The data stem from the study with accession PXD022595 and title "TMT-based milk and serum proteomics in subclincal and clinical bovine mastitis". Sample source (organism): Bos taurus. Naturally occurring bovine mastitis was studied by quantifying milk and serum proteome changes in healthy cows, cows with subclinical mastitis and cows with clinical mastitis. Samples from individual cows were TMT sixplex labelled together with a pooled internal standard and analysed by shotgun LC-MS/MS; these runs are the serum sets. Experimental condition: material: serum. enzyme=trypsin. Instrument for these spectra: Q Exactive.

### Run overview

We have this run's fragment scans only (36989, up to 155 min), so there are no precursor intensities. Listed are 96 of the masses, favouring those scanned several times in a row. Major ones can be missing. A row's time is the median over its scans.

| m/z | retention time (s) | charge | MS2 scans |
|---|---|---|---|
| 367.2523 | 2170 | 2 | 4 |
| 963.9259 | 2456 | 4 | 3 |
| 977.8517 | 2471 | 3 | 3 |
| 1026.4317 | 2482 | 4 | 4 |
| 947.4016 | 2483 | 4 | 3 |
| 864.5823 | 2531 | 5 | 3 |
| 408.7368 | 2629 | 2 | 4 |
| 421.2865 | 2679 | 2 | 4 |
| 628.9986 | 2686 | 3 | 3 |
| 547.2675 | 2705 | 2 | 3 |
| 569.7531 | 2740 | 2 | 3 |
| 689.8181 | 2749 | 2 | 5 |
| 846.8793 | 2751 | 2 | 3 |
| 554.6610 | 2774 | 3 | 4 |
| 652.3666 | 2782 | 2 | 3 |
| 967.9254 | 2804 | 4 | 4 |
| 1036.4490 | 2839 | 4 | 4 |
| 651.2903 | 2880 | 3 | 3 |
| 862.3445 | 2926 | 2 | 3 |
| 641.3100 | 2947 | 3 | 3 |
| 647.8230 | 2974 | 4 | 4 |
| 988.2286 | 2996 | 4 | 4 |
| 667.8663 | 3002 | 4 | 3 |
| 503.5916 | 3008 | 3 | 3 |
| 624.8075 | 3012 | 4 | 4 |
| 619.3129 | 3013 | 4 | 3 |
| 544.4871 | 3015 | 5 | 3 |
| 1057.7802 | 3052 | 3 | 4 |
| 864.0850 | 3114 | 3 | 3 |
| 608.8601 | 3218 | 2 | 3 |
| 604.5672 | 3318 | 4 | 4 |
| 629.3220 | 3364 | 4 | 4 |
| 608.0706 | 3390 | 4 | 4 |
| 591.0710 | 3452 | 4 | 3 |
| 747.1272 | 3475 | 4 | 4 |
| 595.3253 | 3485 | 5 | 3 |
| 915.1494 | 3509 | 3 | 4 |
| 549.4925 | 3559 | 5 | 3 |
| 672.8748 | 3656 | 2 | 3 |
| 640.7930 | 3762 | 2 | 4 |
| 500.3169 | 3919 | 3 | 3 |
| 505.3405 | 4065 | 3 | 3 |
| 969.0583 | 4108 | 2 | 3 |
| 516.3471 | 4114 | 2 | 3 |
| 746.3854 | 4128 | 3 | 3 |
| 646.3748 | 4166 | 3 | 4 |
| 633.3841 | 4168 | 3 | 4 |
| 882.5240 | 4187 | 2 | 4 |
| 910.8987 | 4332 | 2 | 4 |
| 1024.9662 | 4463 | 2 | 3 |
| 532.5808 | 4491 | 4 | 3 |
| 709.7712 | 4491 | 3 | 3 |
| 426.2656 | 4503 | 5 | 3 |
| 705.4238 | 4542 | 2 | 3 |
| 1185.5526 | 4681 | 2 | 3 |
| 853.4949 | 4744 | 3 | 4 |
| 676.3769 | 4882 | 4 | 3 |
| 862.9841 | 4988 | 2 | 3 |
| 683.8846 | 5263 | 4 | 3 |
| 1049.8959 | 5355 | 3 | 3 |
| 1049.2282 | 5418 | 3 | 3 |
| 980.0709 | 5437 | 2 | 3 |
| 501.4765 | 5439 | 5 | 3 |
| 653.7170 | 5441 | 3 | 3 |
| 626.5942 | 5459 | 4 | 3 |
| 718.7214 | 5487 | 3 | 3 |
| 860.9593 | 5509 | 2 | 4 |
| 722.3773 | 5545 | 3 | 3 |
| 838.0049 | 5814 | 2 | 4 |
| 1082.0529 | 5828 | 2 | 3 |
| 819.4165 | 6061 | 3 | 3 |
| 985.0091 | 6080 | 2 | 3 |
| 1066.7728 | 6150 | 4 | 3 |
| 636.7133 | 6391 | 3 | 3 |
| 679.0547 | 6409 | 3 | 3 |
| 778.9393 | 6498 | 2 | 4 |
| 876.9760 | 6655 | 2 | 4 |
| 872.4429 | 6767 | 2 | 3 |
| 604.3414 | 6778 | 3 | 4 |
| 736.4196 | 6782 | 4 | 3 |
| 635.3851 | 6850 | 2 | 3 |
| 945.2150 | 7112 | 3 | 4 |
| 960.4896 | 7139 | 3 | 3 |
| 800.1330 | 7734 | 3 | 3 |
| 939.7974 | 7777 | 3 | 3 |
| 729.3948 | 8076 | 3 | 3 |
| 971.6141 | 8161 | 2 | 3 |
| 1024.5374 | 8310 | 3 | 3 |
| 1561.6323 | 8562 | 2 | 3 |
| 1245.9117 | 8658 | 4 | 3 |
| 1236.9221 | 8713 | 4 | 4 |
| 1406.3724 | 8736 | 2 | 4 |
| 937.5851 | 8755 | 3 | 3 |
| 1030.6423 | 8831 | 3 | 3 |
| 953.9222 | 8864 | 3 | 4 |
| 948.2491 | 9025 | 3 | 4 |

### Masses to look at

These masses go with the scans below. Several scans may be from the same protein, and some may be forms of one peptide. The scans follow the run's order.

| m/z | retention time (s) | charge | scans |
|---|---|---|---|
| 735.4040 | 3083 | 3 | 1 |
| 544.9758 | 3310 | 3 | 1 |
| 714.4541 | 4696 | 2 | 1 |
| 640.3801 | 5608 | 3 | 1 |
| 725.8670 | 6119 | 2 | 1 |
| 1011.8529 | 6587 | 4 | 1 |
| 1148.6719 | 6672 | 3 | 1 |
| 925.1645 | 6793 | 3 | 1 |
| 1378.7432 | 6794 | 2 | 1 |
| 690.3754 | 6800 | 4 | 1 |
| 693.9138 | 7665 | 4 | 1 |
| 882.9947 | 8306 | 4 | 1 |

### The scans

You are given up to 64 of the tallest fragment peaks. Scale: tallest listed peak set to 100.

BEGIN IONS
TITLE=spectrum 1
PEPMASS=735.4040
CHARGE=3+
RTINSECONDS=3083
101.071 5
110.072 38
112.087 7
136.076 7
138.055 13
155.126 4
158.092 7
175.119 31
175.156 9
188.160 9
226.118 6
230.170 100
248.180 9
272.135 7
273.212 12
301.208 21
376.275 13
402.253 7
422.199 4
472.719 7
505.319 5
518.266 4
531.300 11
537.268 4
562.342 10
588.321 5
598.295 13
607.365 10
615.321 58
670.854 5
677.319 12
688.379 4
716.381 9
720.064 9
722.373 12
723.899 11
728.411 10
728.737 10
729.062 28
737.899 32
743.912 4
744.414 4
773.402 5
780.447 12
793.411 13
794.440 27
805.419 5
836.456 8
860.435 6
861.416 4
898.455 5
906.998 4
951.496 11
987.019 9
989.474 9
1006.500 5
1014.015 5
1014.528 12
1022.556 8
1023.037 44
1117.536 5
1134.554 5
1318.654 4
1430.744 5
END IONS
Best candidate: [+229.1629]-ATEGQGSEQK[+229.1629]IPGATNR with an M+2 precursor, almost certain
Protein: Antithrombin-III (SERPINC1, P41361)
Annotation: 101.071 -> Q immonium, 112.087 -> R-NH3 immonium, 158.092 -> y1-NH3+, 175.119 -> y1+, 226.118 -> int. PGA, 230.170 -> tag ion, 272.135 -> y2-NH3+, 273.212 -> a1+, 301.208 -> b1+, 402.253 -> b2+, 518.266 -> y5+, 531.300 -> b3+, 588.321 -> b4+, 598.295 -> y6-NH3+, 607.365 -> y9++, 615.321 -> y6+, 688.379 -> a5+, 716.381 -> b5+, 728.411 -> y7+, 728.737 -> precursor-H2O+++, 729.062 -> precursor-NH3+++, 737.899 -> b10++, 743.912 -> y12++, 744.414 -> y12++ iso1, 773.402 -> b6+, 794.440 -> b11++, 836.456 -> y14++, 860.435 -> b7+, 906.998 -> b14++, 951.496 -> y16++, 989.474 -> b8+, 1014.528 -> b16++, 1117.536 -> b9+

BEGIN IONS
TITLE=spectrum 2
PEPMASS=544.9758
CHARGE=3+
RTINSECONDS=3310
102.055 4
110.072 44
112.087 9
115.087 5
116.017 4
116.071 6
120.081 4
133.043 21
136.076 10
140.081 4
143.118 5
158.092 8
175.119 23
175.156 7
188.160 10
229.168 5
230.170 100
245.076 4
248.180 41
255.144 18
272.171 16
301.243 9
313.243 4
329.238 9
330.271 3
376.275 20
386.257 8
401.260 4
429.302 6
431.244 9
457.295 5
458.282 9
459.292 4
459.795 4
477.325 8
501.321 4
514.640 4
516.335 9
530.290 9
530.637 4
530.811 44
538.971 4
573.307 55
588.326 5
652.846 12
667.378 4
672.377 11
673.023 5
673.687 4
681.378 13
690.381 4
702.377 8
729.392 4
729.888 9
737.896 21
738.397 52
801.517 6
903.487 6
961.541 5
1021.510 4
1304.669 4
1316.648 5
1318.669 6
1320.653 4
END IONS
Best candidate: [+229.1629]-VEDVC[+57.0215]TAK[+229.1629]PR, almost certain
Protein: Antithrombin-III (SERPINC1, P41361)
Annotation: 102.055 -> E immonium, 112.087 -> R-NH3 immonium, 133.043 -> C(cam) immonium, 158.092 -> y1-NH3+, 175.119 -> y1+, 230.170 -> tag ion, 255.144 -> y2-NH3+, 272.171 -> y2+, 301.243 -> a1+, 329.238 -> b1+, 401.260 -> y5++, 458.282 -> b2+, 530.811 -> y7++, 538.971 -> precursor-H2O+++, 573.307 -> b3+, 588.326 -> y8++, 652.846 -> y9++, 672.377 -> b4+, 681.378 -> b8++, 690.381 -> int. C[+57.0215]TAK[+229.1629], 801.517 -> y5+, 961.541 -> y6+, 1304.669 -> y9+

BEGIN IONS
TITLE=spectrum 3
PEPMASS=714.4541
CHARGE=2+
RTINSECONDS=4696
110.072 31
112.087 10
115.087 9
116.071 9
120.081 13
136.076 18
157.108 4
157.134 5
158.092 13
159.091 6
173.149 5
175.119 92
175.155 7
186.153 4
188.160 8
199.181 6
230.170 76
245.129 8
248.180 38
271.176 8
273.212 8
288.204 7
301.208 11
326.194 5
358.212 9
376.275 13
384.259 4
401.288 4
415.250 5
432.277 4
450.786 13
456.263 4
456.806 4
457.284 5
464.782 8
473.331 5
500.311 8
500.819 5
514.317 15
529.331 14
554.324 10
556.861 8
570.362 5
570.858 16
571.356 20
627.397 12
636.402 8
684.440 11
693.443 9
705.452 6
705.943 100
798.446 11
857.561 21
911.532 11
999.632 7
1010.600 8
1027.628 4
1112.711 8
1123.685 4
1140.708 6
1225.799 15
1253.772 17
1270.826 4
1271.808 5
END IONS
Best candidate: [+229.1629]-ANRPFLVLIR, almost certain
Protein: a variant or close relative of Antithrombin-III (SERPINC1, P41361)
Annotation: 112.087 -> R-NH3 immonium, 120.081 -> F immonium, 157.108 -> y1-H2O+, 158.092 -> y1-NH3+, 175.119 -> y1+, 230.170 -> tag ion, 245.129 -> int. PF, 271.176 -> y2-NH3+, 273.212 -> a1+, 288.204 -> y2+, 301.208 -> b1+, 358.212 -> int. PFL, 384.259 -> y3-NH3+, 401.288 -> y3+, 415.250 -> b2+, 456.263 -> b6-NH3++, 457.284 -> int. PFLV, 464.782 -> b6++, 514.317 -> b7++, 554.324 -> b3-NH3+, 570.362 -> int. PFLVL, 570.858 -> b8++, 571.356 -> b3+, 627.397 -> b9++, 705.452 -> precursor-H2O++, 705.943 -> precursor-NH3++, 798.446 -> b5-NH3+, 857.561 -> y7+, 911.532 -> b6-NH3+, 999.632 -> a7+, 1010.600 -> b7-NH3+, 1027.628 -> b7+, 1112.711 -> a8+, 1123.685 -> b8-NH3+, 1140.708 -> b8+

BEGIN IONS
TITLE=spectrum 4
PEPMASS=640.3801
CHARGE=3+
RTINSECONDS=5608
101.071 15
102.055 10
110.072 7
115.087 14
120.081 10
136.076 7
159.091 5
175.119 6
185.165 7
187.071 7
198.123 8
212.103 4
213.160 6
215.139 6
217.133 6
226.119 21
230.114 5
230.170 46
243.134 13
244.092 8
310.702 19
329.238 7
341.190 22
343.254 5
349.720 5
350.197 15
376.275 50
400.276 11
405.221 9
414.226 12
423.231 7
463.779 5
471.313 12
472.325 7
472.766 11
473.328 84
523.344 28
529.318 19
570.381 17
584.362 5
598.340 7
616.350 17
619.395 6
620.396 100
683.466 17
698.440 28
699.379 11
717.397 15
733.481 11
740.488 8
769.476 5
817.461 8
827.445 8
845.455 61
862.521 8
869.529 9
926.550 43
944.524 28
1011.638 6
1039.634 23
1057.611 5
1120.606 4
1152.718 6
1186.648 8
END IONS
Best candidate: [+229.1629]-VAESTQVLELPFK[+229.1629], almost certain
Protein: Antithrombin-III (SERPINC1, P41361)
Annotation: 101.071 -> Q immonium, 102.055 -> E immonium, 120.081 -> F immonium, 185.165 -> int. VL-CO, 212.103 -> int. TQ-H2O, 213.160 -> int. VL, 215.139 -> int. LE-CO, 230.114 -> int. TQ, 230.170 -> tag ion, 243.134 -> int. LE, 310.702 -> y3++, 329.238 -> b1+, 376.275 -> y1+, 400.276 -> b2+, 523.344 -> y2+, 529.318 -> b3+, 598.340 -> b4-H2O+, 616.350 -> b4+, 620.396 -> y3+, 717.397 -> b5+, 733.481 -> y4+, 817.461 -> a6+, 827.445 -> b6-H2O+, 845.455 -> b6+, 862.521 -> y5+, 944.524 -> b7+, 1057.611 -> b8+, 1186.648 -> b9+
Likely co-fragmented peptide: [+229.1629]-LQVLGEGLLAPQPK[+229.1629]/3 at m/z 641.07, with 471.313 -> b2+, 473.328 -> y2+, 570.381 -> b3+, 683.466 -> b4+, 698.440 -> y4+, 740.488 -> b5+, 769.476 -> y5+, 869.529 -> b6+, 926.550 -> b7+, 1039.634 -> b8+, 1152.718 -> b9+

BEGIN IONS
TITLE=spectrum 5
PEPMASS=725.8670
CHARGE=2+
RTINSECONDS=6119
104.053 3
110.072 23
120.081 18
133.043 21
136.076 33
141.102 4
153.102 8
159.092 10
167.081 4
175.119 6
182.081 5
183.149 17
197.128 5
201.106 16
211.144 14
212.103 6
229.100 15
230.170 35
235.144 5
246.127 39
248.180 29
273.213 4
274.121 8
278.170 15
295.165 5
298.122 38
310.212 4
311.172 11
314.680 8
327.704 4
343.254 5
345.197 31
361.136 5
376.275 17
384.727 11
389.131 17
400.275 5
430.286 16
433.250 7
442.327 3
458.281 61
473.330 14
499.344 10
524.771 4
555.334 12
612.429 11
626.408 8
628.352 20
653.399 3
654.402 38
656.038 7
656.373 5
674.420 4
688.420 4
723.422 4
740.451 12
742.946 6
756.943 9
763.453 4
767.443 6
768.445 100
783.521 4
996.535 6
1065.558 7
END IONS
Best candidate: [+229.1629]-DIPVNPMC[+57.0215]IY, almost certain
Protein: Antithrombin-III (SERPINC1, P41361)
Annotation: 104.053 -> M immonium, 133.043 -> C(cam) immonium, 136.076 -> Y immonium, 182.081 -> y1+, 230.170 -> tag ion, 295.165 -> y2+, 310.212 -> int. IPV, 311.172 -> int. PVN, 345.197 -> b1+, 389.131 -> int. PMC[+57.0215], 430.286 -> a2+, 458.281 -> b2+, 555.334 -> b3+, 626.408 -> a4+, 654.402 -> b4+, 740.451 -> a5+, 768.445 -> b5+, 996.535 -> b7+

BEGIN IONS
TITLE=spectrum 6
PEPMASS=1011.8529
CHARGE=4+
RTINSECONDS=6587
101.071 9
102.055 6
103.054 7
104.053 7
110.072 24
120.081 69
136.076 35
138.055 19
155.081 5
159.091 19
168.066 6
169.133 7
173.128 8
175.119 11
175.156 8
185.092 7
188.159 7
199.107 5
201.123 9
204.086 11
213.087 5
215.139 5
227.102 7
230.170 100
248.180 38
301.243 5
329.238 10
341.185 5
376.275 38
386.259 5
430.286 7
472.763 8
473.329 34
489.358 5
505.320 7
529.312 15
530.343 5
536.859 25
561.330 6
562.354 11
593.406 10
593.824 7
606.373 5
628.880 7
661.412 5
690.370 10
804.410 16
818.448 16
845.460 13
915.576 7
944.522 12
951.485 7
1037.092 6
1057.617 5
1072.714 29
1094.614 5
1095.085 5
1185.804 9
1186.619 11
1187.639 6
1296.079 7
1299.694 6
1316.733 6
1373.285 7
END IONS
Best candidate: [+229.1629]-VAESTQVLELPFK[+229.1629]GDDITMVLILPK[+229.1629]LEK[+229.1629] with an M+1 precursor, almost certain
Protein: Antithrombin-III (SERPINC1, P41361)
Annotation: 101.071 -> Q immonium, 102.055 -> E immonium, 104.053 -> M immonium, 120.081 -> F immonium, 230.170 -> tag ion, 301.243 -> a1+, 329.238 -> b1+, 376.275 -> y1+, 505.320 -> y2+, 529.312 -> b3+, 536.859 -> y5++, 562.354 -> int. FK[+229.1629]G, 593.406 -> y6++, 845.460 -> b6+, 915.576 -> y18+++, 944.522 -> b7+, 1037.092 -> b15++, 1057.617 -> b8+, 1072.714 -> y5+, 1094.614 -> b16++, 1185.804 -> y6+, 1316.733 -> b20++, 1373.285 -> b21++

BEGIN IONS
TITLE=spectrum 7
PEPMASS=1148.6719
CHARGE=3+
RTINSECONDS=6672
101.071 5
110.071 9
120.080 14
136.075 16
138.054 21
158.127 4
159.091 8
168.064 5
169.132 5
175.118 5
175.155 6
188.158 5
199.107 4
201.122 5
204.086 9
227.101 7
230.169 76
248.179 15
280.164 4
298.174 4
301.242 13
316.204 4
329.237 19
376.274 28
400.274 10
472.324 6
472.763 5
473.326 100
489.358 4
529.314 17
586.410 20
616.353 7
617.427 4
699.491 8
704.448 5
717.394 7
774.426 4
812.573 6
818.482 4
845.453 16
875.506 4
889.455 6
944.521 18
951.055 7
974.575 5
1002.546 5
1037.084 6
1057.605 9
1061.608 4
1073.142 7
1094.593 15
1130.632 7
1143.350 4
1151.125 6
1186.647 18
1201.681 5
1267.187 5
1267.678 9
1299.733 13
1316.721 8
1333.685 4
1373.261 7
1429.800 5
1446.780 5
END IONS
Against scan 4, this peptide measures about 1524.88 Da heavier. Recurring here: that scan's b3+, b4+, b5+, b6+, b7+, b8+, b9+ and y1+. Moved by the same mass, divided by the ion's charge: that scan's y3++ to 1073.142 (y15++ here).
Best candidate: [+229.1629]-VAESTQVLELPFK[+229.1629]GDDITMVLILPK[+229.1629], almost certain
Protein: Antithrombin-III (SERPINC1, P41361)
Annotation: 101.071 -> Q immonium, 120.080 -> F immonium, 230.169 -> tag ion, 301.242 -> a1+, 329.237 -> b1+, 376.274 -> y1+, 400.274 -> b2+, 473.326 -> y2+, 529.314 -> b3+, 586.410 -> y3+, 616.353 -> b4+, 699.491 -> y4+, 717.394 -> b5+, 812.573 -> y5+, 845.453 -> b6+, 889.455 -> int. PFK[+229.1629]GDD, 944.521 -> b7+, 951.055 -> b13++, 1037.084 -> b15++, 1057.605 -> b8+, 1073.142 -> y15++, 1094.593 -> b16++, 1151.125 -> b17++, 1186.647 -> b9+, 1267.187 -> b19++, 1267.678 -> b19++ iso1, 1299.733 -> b10+, 1316.721 -> b20++, 1373.261 -> b21++, 1429.800 -> b22++

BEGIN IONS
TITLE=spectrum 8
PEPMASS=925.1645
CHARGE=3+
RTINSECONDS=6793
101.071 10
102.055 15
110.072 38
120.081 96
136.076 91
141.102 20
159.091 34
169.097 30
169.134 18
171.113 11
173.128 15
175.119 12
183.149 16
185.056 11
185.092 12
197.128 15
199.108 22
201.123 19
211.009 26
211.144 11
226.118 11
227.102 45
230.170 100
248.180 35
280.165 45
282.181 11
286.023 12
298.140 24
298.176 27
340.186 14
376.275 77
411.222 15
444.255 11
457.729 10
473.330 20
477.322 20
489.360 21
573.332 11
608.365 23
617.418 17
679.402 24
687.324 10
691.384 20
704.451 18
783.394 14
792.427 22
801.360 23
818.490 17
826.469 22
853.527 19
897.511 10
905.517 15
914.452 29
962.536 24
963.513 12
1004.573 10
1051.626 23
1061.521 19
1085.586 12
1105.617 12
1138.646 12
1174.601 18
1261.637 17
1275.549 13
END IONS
Best candidate: [+229.1629]-NNNDNIFLSP[+15.9949]LSISTAFAMTK[+229.1629] with an M+1 precursor, highly likely
Protein: Antithrombin-III (SERPINC1, P41361)
Annotation: 120.081 -> F immonium, 230.170 -> tag ion, 376.275 -> y1+, 477.322 -> y2+, 608.365 -> y3+, 679.402 -> y4+, 687.324 -> b4+, 691.384 -> y11-NH3++, 801.360 -> b5+, 826.469 -> y5+, 897.511 -> y6+, 914.452 -> b6+, 1061.521 -> b7+, 1085.586 -> y8+, 1174.601 -> b8+, 1261.637 -> b9+

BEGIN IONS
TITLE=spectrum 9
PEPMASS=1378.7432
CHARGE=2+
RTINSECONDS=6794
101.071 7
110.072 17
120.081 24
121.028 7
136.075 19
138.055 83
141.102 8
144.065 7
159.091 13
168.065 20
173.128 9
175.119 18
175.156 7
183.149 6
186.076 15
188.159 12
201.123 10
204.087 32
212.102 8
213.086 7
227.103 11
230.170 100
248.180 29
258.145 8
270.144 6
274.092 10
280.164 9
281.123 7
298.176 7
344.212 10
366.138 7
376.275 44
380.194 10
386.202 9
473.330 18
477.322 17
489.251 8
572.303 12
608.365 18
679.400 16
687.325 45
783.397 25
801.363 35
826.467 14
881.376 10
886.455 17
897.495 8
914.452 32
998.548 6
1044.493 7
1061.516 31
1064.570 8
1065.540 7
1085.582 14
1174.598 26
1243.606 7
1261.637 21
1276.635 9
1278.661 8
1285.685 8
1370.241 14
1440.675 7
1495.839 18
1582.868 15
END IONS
Best candidate: [+229.1629]-NNNDNIFLSPLSISTAFAMTK[+229.1629], almost certain
Protein: Antithrombin-III (SERPINC1, P41361)
Annotation: 120.081 -> F immonium, 173.128 -> int. LS-CO, 201.123 -> int. LS, 230.170 -> tag ion, 280.164 -> int. LSP-H2O, 298.176 -> int. LSP, 344.212 -> b1+, 376.275 -> y1+, 477.322 -> y2+, 572.303 -> b3+, 608.365 -> y3+, 679.400 -> y4+, 687.325 -> b4+, 801.363 -> b5+, 826.467 -> y5+, 886.455 -> a6+, 897.495 -> y6+, 914.452 -> b6+, 998.548 -> y7+, 1044.493 -> b7-NH3+, 1061.516 -> b7+, 1085.582 -> y8+, 1174.598 -> b8+, 1261.637 -> b9+, 1285.685 -> y10+, 1495.839 -> y12+, 1582.868 -> y13+

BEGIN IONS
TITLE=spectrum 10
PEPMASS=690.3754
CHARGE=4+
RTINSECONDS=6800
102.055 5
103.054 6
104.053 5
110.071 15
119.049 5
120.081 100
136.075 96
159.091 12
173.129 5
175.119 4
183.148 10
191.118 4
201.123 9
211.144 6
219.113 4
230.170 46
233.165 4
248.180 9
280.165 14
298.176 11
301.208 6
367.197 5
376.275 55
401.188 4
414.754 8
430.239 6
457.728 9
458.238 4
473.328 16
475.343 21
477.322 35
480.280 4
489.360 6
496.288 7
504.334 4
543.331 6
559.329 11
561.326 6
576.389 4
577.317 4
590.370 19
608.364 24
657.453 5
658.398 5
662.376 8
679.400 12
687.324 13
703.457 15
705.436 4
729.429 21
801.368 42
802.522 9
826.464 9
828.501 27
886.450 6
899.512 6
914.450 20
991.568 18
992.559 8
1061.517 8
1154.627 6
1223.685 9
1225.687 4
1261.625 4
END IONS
Best candidate: [+229.1629]-NNNDNIFLSPLSISTAFAMTK[+229.1629] with an M+2 precursor, almost certain
Protein: Antithrombin-III (SERPINC1, P41361)
Annotation: 104.053 -> M immonium, 120.081 -> F immonium, 230.170 -> tag ion, 280.165 -> int. LSP-H2O, 298.176 -> int. LSP, 376.275 -> y1+, 477.322 -> y2+, 608.364 -> y3+, 662.376 -> y4-NH3+, 679.400 -> y4+, 687.324 -> b4+, 801.368 -> b5+, 826.464 -> y5+, 886.450 -> a6+, 914.450 -> b6+, 1061.517 -> b7+, 1261.625 -> b9+

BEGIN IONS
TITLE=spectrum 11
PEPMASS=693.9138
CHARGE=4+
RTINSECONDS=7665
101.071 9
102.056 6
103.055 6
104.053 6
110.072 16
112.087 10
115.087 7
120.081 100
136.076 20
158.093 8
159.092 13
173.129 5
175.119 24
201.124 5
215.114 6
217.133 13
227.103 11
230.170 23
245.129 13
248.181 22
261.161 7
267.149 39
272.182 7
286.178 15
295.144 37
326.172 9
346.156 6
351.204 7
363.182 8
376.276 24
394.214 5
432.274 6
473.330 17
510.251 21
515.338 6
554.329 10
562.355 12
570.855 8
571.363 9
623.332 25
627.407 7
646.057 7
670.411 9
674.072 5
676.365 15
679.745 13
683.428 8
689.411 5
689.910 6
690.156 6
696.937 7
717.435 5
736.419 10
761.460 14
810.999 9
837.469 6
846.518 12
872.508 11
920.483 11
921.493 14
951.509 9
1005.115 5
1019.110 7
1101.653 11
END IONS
Relative to scan 3, the neutral mass is about 1344.73 Da heavier. Shared peaks include scan 3's b8++, b9++ and y1+.
Best candidate: [+229.1629]-ANRPFLVLIREVALNTIIFMGR, highly likely
Protein: a variant or close relative of Antithrombin-III (SERPINC1, P41361)
Annotation: 102.056 -> E immonium, 104.053 -> M immonium, 112.087 -> R-NH3 immonium, 120.081 -> F immonium, 158.093 -> y1-NH3+, 175.119 -> y1+, 215.114 -> y2-NH3+, 217.133 -> int. PF-CO, 230.170 -> tag ion, 245.129 -> int. PF, 261.161 -> int. FL, 286.178 -> b3++, 346.156 -> y3-NH3+, 363.182 -> y3+, 510.251 -> y4+, 554.329 -> b3-NH3+, 562.355 -> b8-NH3++, 570.855 -> b8++, 623.332 -> y5+, 627.407 -> b9++, 646.057 -> b15+++, 679.745 -> b16+++, 689.411 -> precursor-H2O++++, 696.937 -> b10-NH3++, 717.435 -> b17+++, 736.419 -> y6+, 761.460 -> b11-NH3++, 810.999 -> b12-NH3++, 837.469 -> y7+, 846.518 -> b13-NH3++, 951.509 -> y8+, 1019.110 -> b16++, 1101.653 -> y19++

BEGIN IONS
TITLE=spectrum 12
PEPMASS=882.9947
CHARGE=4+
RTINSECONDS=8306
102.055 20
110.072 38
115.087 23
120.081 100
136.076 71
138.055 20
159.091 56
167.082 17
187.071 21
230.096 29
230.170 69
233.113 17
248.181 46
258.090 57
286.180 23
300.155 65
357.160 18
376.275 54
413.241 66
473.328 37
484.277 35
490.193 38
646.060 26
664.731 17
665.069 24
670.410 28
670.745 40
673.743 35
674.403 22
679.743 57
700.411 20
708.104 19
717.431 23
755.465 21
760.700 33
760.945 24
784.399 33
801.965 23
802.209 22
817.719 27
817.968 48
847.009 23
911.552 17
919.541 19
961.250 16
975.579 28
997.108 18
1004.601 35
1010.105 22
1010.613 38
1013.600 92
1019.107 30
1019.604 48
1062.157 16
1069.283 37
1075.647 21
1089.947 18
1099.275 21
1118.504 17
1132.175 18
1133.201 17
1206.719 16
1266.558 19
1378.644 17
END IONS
Best candidate: [+229.1629]-ANRPFLVLIREVALNTIIFMGRVANPC[+57.0215]VD with an M+1 precursor, more likely than not
Protein: a variant or close relative of Antithrombin-III (SERPINC1, P41361), if the peptide is right
Annotation: 102.055 -> E immonium, 120.081 -> F immonium, 230.170 -> tag ion, 233.113 -> y2+, 286.180 -> b3++, 300.155 -> int. EVA, 357.160 -> int. PC[+57.0215]V, 413.241 -> int. EVAL, 490.193 -> y4+, 646.060 -> b15+++, 679.743 -> b16+++, 717.431 -> b17+++, 911.552 -> b14++, 975.579 -> b24+++, 1010.105 -> b16-H2O++, 1010.613 -> b7-NH3+, 1013.600 -> b25+++, 1019.107 -> b16++, 1019.604 -> b16++ iso1, 1075.647 -> b17++, 1099.275 -> b27+++, 1118.504 -> y10+, 1132.175 -> b18++, 1378.644 -> y12+

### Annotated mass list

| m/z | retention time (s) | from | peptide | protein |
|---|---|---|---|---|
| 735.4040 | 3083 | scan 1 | [+229.1629]-ATEGQGSEQK[+229.1629]IPGATNR with an M+2 precursor | SERPINC1 |
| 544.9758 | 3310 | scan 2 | [+229.1629]-VEDVC[+57.0215]TAK[+229.1629]PR | SERPINC1 |
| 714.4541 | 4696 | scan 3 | [+229.1629]-ANRPFLVLIR | a variant or close relative of SERPINC1 |
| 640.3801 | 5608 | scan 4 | [+229.1629]-VAESTQVLELPFK[+229.1629] | SERPINC1 |
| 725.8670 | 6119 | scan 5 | [+229.1629]-DIPVNPMC[+57.0215]IY | SERPINC1 |
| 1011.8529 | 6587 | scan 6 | [+229.1629]-VAESTQVLELPFK[+229.1629]GDDITMVLILPK[+229.1629]LEK[+229.1629] with an M+1 precursor | SERPINC1 |
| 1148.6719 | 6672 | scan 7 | [+229.1629]-VAESTQVLELPFK[+229.1629]GDDITMVLILPK[+229.1629] | SERPINC1 |
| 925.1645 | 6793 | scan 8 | [+229.1629]-NNNDNIFLSP[+15.9949]LSISTAFAMTK[+229.1629] with an M+1 precursor | SERPINC1 |
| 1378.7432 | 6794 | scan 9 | [+229.1629]-NNNDNIFLSPLSISTAFAMTK[+229.1629] | SERPINC1 |
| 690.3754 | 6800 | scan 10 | [+229.1629]-NNNDNIFLSPLSISTAFAMTK[+229.1629] with an M+2 precursor | SERPINC1 |
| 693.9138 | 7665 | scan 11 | [+229.1629]-ANRPFLVLIREVALNTIIFMGR | a variant or close relative of SERPINC1 |
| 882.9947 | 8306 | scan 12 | [+229.1629]-ANRPFLVLIREVALNTIIFMGRVANPC[+57.0215]VD with an M+1 precursor (uncertain) | a variant or close relative of SERPINC1, if the peptide is right |

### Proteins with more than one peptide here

- Scans 1, 2, 3, 4, 5, 6, 7, 8, 9, 10 and 11: 9 peptides of Antithrombin-III (SERPINC1, P41361) or of its close relatives. Scan 12 may belong here too.